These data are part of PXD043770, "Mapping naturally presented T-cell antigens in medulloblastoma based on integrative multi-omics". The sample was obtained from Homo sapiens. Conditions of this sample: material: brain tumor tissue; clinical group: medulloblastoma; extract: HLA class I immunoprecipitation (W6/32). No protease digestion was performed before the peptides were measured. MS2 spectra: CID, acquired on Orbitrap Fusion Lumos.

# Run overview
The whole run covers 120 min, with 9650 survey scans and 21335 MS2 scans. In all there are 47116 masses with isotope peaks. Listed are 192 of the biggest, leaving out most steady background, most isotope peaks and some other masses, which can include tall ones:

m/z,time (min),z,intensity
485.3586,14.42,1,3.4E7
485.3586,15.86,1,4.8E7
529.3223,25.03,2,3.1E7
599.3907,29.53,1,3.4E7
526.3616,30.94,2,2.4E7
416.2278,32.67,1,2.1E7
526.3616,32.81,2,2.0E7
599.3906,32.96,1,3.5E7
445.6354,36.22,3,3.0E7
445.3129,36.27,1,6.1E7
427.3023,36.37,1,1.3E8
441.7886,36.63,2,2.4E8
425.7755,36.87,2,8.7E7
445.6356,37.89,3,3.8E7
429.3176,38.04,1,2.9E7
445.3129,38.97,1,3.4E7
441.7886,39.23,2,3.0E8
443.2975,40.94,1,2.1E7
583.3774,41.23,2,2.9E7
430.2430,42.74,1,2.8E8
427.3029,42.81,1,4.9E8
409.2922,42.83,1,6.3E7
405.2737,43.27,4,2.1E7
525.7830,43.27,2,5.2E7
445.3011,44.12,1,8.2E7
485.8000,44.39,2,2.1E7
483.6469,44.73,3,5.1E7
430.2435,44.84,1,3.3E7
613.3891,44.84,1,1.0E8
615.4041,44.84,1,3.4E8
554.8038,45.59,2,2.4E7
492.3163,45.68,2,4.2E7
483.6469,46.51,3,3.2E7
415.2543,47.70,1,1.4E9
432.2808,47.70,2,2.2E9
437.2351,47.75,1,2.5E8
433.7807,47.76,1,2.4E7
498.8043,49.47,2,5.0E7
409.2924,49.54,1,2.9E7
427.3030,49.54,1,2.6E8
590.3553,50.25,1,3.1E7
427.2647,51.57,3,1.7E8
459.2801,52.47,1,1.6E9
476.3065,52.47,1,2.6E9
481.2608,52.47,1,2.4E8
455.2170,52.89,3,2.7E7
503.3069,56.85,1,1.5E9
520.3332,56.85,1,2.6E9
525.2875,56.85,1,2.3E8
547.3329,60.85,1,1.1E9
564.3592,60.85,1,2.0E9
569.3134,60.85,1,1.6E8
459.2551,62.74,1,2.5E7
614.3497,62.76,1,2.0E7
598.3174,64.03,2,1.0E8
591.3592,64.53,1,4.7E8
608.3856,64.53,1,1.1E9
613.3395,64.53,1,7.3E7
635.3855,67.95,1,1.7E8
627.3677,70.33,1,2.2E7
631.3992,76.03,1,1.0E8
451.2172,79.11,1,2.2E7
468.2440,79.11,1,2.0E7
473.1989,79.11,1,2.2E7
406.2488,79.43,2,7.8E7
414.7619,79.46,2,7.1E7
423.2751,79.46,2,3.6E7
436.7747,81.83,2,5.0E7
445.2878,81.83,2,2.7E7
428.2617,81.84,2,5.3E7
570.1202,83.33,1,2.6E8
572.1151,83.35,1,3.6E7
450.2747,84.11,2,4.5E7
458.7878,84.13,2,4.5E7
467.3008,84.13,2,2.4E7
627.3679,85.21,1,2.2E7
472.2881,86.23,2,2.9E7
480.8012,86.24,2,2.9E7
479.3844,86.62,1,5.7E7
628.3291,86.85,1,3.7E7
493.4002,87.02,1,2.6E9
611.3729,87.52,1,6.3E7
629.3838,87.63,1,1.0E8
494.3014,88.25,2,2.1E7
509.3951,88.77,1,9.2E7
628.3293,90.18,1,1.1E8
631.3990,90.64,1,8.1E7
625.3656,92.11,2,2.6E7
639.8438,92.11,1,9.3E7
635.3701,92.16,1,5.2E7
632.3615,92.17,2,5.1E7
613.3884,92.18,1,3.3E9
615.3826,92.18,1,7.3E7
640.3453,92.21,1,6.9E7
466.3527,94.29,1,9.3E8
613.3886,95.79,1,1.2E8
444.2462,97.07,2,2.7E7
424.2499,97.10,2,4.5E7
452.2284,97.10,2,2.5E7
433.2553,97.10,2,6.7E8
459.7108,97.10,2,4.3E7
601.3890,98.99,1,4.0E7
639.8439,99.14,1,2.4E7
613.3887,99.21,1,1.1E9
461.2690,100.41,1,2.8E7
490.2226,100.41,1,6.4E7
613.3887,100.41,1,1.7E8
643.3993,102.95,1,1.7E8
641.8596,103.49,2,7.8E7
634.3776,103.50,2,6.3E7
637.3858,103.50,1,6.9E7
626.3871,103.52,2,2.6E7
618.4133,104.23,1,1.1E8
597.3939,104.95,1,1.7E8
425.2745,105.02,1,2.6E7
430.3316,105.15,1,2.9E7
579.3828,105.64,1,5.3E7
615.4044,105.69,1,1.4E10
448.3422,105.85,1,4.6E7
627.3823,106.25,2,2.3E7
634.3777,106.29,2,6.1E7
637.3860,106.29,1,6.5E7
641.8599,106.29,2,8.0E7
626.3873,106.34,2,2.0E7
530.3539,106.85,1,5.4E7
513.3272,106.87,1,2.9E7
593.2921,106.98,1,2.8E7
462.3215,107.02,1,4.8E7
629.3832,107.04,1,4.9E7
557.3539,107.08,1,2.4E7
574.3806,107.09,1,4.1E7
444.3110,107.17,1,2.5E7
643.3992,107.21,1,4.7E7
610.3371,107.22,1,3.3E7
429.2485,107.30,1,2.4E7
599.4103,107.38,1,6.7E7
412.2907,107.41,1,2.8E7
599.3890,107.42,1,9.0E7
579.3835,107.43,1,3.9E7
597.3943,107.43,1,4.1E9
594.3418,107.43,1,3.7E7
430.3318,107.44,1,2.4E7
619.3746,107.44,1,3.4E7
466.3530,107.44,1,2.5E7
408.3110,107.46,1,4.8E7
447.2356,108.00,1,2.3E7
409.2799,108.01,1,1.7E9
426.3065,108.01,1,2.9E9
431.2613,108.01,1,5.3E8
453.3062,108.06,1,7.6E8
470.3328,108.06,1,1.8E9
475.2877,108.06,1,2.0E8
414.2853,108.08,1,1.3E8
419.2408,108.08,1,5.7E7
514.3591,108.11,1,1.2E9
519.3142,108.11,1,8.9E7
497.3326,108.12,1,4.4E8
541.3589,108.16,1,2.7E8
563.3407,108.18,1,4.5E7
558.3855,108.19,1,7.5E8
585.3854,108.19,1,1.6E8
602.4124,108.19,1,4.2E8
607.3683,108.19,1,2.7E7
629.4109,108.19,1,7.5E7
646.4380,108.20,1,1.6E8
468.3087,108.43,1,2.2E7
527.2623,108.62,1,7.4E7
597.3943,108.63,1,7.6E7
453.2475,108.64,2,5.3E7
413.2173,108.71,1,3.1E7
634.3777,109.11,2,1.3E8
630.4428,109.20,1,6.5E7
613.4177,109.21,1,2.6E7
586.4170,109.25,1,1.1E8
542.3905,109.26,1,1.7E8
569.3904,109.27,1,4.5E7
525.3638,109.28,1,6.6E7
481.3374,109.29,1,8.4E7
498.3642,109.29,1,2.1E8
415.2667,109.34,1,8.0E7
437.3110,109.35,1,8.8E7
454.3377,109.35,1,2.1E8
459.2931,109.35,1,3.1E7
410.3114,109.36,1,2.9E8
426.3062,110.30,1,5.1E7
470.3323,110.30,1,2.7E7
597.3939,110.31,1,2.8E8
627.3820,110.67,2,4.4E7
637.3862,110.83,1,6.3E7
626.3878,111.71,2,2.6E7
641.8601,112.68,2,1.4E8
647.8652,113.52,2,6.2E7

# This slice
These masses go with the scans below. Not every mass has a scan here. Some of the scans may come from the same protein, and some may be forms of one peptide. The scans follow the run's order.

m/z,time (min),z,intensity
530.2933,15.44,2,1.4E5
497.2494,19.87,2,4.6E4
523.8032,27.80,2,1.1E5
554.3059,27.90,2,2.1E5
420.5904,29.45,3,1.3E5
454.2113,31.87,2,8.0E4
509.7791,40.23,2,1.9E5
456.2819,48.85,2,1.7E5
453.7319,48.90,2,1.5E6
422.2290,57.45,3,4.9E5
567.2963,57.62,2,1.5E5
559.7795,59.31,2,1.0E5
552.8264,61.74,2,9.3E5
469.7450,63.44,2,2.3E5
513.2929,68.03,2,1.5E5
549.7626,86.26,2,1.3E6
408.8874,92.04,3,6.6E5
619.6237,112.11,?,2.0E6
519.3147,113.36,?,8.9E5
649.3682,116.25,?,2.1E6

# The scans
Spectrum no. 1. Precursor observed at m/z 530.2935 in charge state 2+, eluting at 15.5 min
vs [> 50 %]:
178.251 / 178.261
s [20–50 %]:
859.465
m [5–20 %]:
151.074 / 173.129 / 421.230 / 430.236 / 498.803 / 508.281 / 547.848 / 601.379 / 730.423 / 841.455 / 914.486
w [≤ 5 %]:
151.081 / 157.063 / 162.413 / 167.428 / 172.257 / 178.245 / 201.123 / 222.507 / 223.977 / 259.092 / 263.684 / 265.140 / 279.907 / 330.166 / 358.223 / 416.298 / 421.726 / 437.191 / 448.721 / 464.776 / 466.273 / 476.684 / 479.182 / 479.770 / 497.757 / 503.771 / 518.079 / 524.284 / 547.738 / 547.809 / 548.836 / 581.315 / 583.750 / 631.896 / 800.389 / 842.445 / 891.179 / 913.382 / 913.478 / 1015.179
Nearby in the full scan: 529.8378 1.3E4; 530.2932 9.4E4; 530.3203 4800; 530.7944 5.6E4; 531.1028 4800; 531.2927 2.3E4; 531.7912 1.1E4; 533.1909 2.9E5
Call: TVEEGQRLK (99%)
Peak identities: 173.13: a2, 201.12: b2, 330.17: b3, 416.30: y3, 421.23: y7-H2O^2+, 421.73: y7-NH3^2+, 430.24: y7^2+, 479.77: y8^2+, 601.38: y5, 730.42: y6, 800.39: b7, 841.46: y7-H2O, 842.45: y7-NH3, 859.47: y7, 913.48: b8

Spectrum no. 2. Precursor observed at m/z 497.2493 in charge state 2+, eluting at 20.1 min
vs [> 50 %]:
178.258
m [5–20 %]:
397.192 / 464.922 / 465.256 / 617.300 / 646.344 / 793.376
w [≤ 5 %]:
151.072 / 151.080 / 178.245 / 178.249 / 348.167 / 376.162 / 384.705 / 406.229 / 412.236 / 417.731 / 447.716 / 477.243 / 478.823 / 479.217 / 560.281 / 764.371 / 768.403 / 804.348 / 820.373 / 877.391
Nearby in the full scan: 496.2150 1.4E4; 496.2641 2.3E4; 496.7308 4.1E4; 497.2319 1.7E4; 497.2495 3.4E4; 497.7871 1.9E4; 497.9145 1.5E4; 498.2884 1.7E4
Call: VTM(ox)PATETK (99%)
Peak identities: 397.19: y7^2+, 447.72: y8^2+, 617.30: b6, 646.34: y6, 793.38: y7, 877.39: y8-NH3
Another precursor seems to contribute: GGNFGGRSSGP [z=2] - 376.16: b4, 560.28: y6, 764.37: y8, 820.37: b9

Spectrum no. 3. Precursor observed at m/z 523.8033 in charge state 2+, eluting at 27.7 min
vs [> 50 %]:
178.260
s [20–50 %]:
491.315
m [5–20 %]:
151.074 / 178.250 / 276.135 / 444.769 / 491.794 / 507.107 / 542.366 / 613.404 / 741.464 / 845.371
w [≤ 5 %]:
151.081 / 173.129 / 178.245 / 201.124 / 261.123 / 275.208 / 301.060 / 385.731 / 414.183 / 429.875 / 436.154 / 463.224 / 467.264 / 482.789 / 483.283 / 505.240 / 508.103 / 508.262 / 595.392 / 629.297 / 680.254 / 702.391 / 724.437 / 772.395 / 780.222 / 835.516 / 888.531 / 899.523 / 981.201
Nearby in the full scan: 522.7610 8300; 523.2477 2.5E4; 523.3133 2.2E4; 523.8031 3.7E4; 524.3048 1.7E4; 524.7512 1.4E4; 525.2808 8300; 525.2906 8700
Call: SAFQAPAVKK (99%)
Peak identities: 275.21: y2, 444.77: y8^2+, 505.24: b5, 542.37: y5, 613.40: y6, 724.44: y7-NH3, 741.46: y7, 772.40: b8, 888.53: y8

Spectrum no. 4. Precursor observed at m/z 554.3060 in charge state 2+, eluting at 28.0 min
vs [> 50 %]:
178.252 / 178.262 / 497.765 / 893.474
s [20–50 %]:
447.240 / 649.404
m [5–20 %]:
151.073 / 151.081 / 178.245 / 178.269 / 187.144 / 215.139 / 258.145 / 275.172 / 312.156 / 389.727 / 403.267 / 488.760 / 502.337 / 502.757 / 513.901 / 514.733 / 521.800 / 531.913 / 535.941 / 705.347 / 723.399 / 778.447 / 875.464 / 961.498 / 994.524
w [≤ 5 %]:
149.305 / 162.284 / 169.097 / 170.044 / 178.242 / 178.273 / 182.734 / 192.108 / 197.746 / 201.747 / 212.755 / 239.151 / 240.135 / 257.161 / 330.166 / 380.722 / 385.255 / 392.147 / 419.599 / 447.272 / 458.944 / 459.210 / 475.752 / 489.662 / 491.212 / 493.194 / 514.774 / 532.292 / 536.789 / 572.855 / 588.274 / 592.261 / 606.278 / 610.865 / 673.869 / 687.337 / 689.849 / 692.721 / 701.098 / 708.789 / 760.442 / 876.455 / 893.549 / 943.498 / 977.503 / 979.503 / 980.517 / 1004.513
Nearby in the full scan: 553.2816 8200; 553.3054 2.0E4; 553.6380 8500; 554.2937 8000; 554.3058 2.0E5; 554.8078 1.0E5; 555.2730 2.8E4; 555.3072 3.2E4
Call: ITDEFVKQK (99%)
Peak identities: 187.14: a2, 215.14: b2, 257.16: y2-H2O, 258.15: y2-NH3, 275.17: y2, 312.16: b3-H2O, 330.17: b3, 380.72: y6-H2O^2+, 385.26: y3-H2O, 389.73: y6^2+, 392.15: int DEF, 403.27: y3, 447.24: y7^2+, 459.21: b4, 488.76: y8-H2O^2+, 491.21: int DEFV, 493.19: int TDEF, 497.77: y8^2+, 502.34: y4, 606.28: b5, 649.40: y5, 687.34: b6-H2O, 705.35: b6, 760.44: y6-H2O, 778.45: y6, 875.46: y7-H2O, 876.46: y7-NH3, 893.47: y7, 943.50: b8-H2O, 961.50: b8, 977.50: y8-NH3, 994.52: y8

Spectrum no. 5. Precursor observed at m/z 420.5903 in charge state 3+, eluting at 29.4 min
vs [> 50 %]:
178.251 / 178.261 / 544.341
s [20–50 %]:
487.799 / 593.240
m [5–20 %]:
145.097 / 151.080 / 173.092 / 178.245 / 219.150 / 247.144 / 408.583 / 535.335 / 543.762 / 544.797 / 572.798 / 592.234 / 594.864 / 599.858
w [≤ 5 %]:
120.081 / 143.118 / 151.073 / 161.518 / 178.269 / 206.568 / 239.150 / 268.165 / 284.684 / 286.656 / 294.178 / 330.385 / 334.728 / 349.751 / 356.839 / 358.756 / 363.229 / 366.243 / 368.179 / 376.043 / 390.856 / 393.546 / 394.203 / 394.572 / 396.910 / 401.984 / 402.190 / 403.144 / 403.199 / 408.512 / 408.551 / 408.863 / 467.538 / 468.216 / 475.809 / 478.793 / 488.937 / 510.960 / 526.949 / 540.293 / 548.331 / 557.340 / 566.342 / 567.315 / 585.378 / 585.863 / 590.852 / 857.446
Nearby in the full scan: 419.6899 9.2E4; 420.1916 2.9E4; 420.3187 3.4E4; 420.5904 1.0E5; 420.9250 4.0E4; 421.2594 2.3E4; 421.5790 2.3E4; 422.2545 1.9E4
Call: ATLEETLVKKK (55%) or ATITDKELLKK (35%)
The fragments do not clearly separate these candidates.
Peak identities for the leading candidate: 145.10: a2, 173.09: b2, 268.17: b3-H2O, 349.75: y6-H2O^2+, 358.76: y6^2+, 363.23: y9^3+, 396.91: y10^3+, 478.79: y8-H2O^2+, 487.80: y8^2+, 535.34: y9-H2O^2+, 544.34: y9^2+, 548.33: b10-H2O^2+, 585.86: y10-H2O^2+, 594.86: y10^2+

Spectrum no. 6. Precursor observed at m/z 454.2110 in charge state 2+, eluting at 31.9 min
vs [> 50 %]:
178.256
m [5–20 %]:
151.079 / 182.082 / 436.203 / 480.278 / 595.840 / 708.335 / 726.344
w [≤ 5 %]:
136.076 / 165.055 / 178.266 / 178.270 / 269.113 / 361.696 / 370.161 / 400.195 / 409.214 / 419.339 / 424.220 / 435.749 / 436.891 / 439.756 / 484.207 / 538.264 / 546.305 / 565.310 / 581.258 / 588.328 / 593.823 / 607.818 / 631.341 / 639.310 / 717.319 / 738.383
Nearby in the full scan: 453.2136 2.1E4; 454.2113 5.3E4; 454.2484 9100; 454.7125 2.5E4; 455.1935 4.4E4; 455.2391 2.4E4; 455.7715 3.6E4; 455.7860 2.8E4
Call: ATGPPNTSY (99%)
Peak identities: 136.08: imm Y, 182.08: y1, 269.11: y2, 370.16: y3, 424.22: b5, 484.21: y4, 538.26: b6, 581.26: y5, 639.31: b7, 708.34: b8-H2O, 717.32: y7-H2O, 726.34: b8

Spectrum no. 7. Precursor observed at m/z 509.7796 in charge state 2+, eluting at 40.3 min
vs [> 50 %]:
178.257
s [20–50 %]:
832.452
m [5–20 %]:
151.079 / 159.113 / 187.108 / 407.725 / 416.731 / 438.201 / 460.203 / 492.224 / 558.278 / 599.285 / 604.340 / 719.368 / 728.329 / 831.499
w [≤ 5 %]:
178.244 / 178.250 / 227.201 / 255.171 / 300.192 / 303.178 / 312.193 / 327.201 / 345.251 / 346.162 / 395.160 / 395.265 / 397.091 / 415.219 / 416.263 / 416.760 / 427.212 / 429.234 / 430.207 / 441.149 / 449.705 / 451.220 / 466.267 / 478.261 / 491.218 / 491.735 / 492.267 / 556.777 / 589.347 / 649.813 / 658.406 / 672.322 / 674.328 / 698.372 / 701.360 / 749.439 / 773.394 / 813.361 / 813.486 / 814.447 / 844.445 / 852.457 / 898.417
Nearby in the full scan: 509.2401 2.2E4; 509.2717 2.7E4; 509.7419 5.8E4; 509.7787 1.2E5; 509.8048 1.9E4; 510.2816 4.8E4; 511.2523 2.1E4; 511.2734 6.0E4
Call: SVLDTSLQR (99%)
Peak identities: 159.11: a2, 187.11: b2, 300.19: b3, 303.18: y2, 407.73: y7-H2O^2+, 415.22: b4, 416.26: y3, 416.73: y7^2+, 429.23: int VLDT, 466.27: y8^2+, 604.34: y5, 698.37: b7-H2O, 701.36: y6-H2O, 719.37: y6, 814.45: y7-H2O, 832.45: y7, 844.45: b8

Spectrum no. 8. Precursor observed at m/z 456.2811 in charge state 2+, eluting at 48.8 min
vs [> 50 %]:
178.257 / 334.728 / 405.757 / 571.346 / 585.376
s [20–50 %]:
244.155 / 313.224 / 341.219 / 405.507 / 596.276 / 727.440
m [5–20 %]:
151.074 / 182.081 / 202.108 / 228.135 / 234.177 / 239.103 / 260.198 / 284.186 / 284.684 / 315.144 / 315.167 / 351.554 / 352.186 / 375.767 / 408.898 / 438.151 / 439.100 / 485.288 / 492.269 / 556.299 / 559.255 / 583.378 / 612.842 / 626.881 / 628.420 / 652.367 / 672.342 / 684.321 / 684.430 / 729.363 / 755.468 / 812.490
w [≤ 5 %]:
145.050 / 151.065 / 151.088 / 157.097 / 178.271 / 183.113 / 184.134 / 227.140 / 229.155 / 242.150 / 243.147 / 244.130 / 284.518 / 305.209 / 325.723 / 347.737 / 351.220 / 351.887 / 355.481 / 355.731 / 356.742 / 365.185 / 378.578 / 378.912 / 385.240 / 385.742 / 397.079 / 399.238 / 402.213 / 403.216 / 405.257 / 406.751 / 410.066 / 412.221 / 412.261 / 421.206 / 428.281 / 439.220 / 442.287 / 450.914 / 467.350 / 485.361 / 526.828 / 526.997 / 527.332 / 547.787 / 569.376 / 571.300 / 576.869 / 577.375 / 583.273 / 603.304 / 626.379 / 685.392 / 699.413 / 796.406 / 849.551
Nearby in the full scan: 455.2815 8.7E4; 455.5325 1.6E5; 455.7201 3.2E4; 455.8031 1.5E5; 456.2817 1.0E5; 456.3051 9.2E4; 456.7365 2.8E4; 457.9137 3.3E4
Call: VGAIPVDLK (98%)
Peak identities: 157.10: b2, 228.14: b3, 260.20: y2, 313.22: a4, 341.22: b4, 406.75: y8^2+, 571.35: y5, 652.37: b7, 684.43: y6, 755.47: y7, 812.49: y8

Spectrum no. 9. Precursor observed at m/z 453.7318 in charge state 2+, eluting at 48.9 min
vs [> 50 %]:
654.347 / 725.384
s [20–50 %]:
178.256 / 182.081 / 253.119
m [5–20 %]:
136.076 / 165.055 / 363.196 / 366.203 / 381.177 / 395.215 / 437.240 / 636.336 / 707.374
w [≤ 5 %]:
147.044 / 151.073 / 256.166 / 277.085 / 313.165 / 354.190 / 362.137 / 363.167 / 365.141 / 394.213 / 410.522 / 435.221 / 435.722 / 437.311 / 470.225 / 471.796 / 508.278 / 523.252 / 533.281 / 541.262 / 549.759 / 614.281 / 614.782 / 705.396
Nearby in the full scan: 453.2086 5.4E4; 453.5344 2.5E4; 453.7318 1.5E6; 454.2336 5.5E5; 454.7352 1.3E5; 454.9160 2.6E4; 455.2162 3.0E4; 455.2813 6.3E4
Call: EPTAAAIAY (85%) or EPTAAALAY (15%)
I/L variants: identical fragment masses.
Peak identities for the leading candidate: 136.08: imm Y, 182.08: y1, 253.12: y2, 256.17: int AAI, 366.20: y3, 381.18: b4-H2O, 437.24: y4, 470.23: b5, 508.28: y5, 523.25: b6-H2O, 541.26: b6, 636.34: b7-H2O, 654.35: b7, 707.37: b8-H2O, 725.38: b8

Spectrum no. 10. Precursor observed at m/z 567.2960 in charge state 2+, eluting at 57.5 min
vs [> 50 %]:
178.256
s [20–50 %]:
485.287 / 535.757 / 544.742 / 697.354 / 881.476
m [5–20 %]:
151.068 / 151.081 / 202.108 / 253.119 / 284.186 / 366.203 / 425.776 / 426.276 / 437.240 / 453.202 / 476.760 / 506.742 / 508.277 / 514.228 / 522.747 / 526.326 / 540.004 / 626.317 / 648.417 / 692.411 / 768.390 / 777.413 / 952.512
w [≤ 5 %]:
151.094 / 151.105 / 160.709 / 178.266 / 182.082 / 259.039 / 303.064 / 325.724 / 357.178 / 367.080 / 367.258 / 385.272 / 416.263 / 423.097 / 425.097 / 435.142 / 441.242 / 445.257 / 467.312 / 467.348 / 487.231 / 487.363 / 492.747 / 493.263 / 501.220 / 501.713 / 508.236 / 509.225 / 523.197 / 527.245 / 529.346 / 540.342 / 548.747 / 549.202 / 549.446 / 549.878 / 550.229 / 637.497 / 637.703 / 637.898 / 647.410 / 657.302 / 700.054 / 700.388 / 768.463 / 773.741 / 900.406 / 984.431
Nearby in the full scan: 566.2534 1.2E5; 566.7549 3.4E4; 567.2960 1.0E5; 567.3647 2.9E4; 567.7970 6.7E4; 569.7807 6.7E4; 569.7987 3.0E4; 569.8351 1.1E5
Relative to scan 9, the neutral mass is about 227.13 Da heavier. Shared peaks include that scan's y1, y2, y3, y4 and y5. Moved by the same mass: scan 9's b5 to 697.35 (b7 here), b6 to 768.39 (b8 here), b7 to 881.48 (b9 here), b8 to 952.51 (b10 here).
Call: INEPTAAAIAY (85%) or INEPTAAALAY (15%)
I/L variants: identical fragment masses.
Peak identities for the leading candidate: 182.08: y1, 253.12: y2, 357.18: b3, 366.20: y3, 437.24: y4, 508.28: y5, 626.32: b6, 697.35: b7, 768.39: b8, 777.41: y8, 881.48: b9, 952.51: b10

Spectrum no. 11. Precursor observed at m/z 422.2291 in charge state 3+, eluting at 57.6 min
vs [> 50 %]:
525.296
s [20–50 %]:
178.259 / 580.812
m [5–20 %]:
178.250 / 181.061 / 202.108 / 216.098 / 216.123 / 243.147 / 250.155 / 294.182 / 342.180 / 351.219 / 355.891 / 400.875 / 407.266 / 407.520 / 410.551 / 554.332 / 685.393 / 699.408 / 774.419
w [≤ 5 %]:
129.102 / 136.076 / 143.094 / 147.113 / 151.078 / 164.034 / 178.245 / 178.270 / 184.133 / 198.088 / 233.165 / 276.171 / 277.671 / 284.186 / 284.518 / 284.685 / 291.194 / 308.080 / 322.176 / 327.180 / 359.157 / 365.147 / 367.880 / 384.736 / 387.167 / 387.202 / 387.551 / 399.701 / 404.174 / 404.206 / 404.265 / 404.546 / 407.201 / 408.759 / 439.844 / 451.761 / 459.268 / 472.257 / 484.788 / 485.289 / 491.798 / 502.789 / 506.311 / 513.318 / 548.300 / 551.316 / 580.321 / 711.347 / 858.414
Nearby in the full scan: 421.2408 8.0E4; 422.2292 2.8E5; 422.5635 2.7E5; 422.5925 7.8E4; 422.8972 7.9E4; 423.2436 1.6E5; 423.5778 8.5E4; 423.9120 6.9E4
Call: SQFKGYFIFK (99%)
Peak identities: 129.10: y1-H2O, 136.08: imm Y, 147.11: y1, 198.09: b2-H2O, 216.10: b2, 276.17: y2-H2O, 277.67: y4^2+, 294.18: y2, 407.27: y3, 451.76: y7^2+, 525.30: y8^2+, 554.33: y4, 580.81: y9-NH3^2+, 711.35: b6, 774.42: y6, 858.41: b7

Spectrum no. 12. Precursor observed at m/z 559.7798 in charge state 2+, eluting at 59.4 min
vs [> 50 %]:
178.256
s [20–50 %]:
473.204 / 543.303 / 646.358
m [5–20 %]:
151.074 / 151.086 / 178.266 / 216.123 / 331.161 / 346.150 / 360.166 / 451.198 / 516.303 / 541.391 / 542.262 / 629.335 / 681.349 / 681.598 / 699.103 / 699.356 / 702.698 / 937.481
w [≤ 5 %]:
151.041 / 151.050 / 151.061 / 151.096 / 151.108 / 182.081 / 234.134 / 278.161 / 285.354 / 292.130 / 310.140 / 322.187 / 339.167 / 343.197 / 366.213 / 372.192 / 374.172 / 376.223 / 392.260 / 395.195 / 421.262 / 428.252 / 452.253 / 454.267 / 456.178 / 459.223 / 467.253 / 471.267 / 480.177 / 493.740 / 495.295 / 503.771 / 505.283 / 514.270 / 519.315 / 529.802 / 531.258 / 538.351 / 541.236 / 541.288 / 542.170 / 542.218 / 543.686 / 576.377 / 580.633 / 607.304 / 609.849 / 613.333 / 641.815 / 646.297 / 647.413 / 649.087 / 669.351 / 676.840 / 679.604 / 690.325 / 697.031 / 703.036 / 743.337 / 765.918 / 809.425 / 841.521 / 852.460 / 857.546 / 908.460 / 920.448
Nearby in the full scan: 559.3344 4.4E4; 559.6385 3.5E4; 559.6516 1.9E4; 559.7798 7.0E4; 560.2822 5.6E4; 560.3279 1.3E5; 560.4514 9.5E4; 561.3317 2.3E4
Call: LVYNGVYQY (98%)
Peak identities: 182.08: y1, 292.13: y2-H2O, 310.14: y2, 376.22: b3, 456.18: y3-NH3, 473.20: y3, 629.34: b6-NH3, 646.36: b6, 743.34: y6, 809.43: b7, 920.45: b8-NH3, 937.48: b8

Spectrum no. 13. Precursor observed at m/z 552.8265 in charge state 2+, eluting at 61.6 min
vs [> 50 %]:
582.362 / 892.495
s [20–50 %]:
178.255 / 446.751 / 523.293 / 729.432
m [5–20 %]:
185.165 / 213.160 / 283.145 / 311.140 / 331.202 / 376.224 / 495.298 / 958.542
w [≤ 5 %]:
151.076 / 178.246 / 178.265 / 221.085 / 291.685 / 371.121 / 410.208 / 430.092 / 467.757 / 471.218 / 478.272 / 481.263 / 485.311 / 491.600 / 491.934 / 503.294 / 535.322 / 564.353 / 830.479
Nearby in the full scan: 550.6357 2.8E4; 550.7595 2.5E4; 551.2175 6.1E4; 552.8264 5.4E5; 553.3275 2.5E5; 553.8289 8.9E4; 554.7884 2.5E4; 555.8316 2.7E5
Call: VIYFPPLQK (99%)
Peak identities: 185.17: a2, 213.16: b2, 283.15: int YF-CO, 291.69: y5^2+, 311.14: int YF, 376.22: b3, 446.75: y7^2+, 485.31: y4, 495.30: a4, 503.29: y8^2+, 523.29: b4, 582.36: y5, 729.43: y6, 830.48: b7, 892.50: y7, 958.54: b8

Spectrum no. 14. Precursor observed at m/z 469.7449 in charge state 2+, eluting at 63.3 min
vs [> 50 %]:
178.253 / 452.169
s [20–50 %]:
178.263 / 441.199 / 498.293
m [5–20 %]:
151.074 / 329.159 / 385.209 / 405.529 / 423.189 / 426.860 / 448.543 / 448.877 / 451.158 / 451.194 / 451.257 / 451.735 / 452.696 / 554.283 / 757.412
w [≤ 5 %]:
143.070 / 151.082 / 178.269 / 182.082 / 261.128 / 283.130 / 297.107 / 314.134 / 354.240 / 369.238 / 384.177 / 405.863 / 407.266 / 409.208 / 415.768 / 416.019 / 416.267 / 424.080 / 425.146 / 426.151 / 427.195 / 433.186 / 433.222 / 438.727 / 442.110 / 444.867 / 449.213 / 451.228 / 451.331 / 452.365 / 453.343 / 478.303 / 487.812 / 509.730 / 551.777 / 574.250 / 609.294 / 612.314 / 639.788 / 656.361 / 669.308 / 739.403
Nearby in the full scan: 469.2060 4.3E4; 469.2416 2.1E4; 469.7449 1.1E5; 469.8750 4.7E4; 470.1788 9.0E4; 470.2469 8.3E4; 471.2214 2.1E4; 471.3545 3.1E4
Call: VGIDLGTTY (99%)
Peak identities: 182.08: y1, 283.13: y2, 384.18: y3, 385.21: b4, 423.19: y4-H2O, 441.20: y4, 498.29: b5, 554.28: y5, 656.36: b7, 669.31: y6, 739.40: b8-H2O, 757.41: b8

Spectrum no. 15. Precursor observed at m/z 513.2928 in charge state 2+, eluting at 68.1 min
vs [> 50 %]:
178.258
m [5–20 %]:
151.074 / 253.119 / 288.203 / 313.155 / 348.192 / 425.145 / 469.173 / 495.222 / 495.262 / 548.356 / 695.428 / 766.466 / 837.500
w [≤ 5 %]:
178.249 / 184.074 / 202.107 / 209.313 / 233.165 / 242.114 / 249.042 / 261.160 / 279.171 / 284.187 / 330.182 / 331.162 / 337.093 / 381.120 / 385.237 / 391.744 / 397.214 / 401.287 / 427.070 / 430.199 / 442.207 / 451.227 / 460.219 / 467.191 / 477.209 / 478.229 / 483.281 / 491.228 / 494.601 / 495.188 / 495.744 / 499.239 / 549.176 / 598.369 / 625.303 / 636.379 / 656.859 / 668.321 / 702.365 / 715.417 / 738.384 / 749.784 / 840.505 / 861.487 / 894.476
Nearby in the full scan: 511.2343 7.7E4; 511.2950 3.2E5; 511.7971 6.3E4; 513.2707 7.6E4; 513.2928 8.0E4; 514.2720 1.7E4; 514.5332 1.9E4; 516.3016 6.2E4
Call: STAAFFLLR (99%)
Peak identities: 242.11: b3-H2O, 288.20: y2, 313.16: b4-H2O, 331.16: b4, 401.29: y3, 460.22: b5-H2O, 478.23: b5, 548.36: y4, 625.30: b6, 695.43: y5, 738.38: b7, 766.47: y6, 837.50: y7

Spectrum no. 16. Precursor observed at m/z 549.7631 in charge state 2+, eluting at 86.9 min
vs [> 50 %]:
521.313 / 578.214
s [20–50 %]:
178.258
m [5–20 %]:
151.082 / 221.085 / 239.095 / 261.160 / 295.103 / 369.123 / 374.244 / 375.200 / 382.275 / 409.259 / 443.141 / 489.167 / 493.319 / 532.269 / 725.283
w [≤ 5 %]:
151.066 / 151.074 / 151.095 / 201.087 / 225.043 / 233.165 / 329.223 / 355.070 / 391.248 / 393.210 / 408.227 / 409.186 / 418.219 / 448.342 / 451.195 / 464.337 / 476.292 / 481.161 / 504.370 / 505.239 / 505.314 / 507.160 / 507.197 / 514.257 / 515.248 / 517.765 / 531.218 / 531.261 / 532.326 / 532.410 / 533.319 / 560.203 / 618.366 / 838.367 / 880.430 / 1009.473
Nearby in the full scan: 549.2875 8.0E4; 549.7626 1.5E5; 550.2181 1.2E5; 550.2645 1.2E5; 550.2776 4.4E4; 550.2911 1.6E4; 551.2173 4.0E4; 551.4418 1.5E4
Call: FLLFPDM(ox)EA (99%)
Peak identities: 201.09: y2-H2O, 233.17: a2, 261.16: b2, 374.24: b3, 481.16: y4, 489.17: int PDM(ox)E, 493.32: a4, 517.77: p-CH4SO^2+, 521.31: b4, 560.20: y5-H2O, 578.21: y5, 618.37: b5, 725.28: y6, 838.37: y7, 880.43: b7, 1009.47: b8

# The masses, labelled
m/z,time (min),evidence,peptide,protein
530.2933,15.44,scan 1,TVEEGQRLK,MAP4K4 (or a close relative)
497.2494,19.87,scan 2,VTM(ox)PATETK,MAGED2
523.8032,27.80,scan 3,SAFQAPAVKK,TRAM1
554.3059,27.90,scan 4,ITDEFVKQK,MAGED2 (or a close relative)
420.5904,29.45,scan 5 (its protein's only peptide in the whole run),ATLEETLVKKK (uncertain),"PINX1, if the peptide is right (rests on one peptide)"
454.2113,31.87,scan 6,ATGPPNTSY,TSG101
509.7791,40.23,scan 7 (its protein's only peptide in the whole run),SVLDTSLQR,SHANK3 (rests on one peptide)
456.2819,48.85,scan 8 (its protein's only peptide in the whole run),VGAIPVDLK,KDR (rests on one peptide)
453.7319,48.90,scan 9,EPTAAAIAY,HSPA8 (or a close relative)
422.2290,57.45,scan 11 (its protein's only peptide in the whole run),SQFKGYFIFK,PPP4R2 (rests on one peptide)
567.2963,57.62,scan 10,INEPTAAAIAY,HSPA8 (or a close relative)
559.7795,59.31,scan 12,LVYNGVYQY,INSIG1 (or a close relative)
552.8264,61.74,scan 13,VIYFPPLQK,ATP2C1
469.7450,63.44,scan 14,VGIDLGTTY,HSPA8 (or a close relative)
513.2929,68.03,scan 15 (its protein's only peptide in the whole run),STAAFFLLR,SLC37A4 (rests on one peptide)
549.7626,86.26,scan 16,FLLFPDM(ox)EA,C1QB
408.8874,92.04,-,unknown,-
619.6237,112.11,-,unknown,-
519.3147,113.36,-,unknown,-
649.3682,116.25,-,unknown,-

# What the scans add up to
- Scans 2 and 4: 2 peptides of Melanoma-associated antigen D2 (MAGED2, Q9UNF1). These scans cover residues 116-124 and 416-424 of its 606 residues. 1 of the peptides could also come from a close relative.
- Scans 9, 10 and 14: 3 peptides of Heat shock cognate 71 kDa protein (HSPA8, P11142). These scans cover residues 7-15 and 173-183 of its 646 residues. Each could also come from a close relative.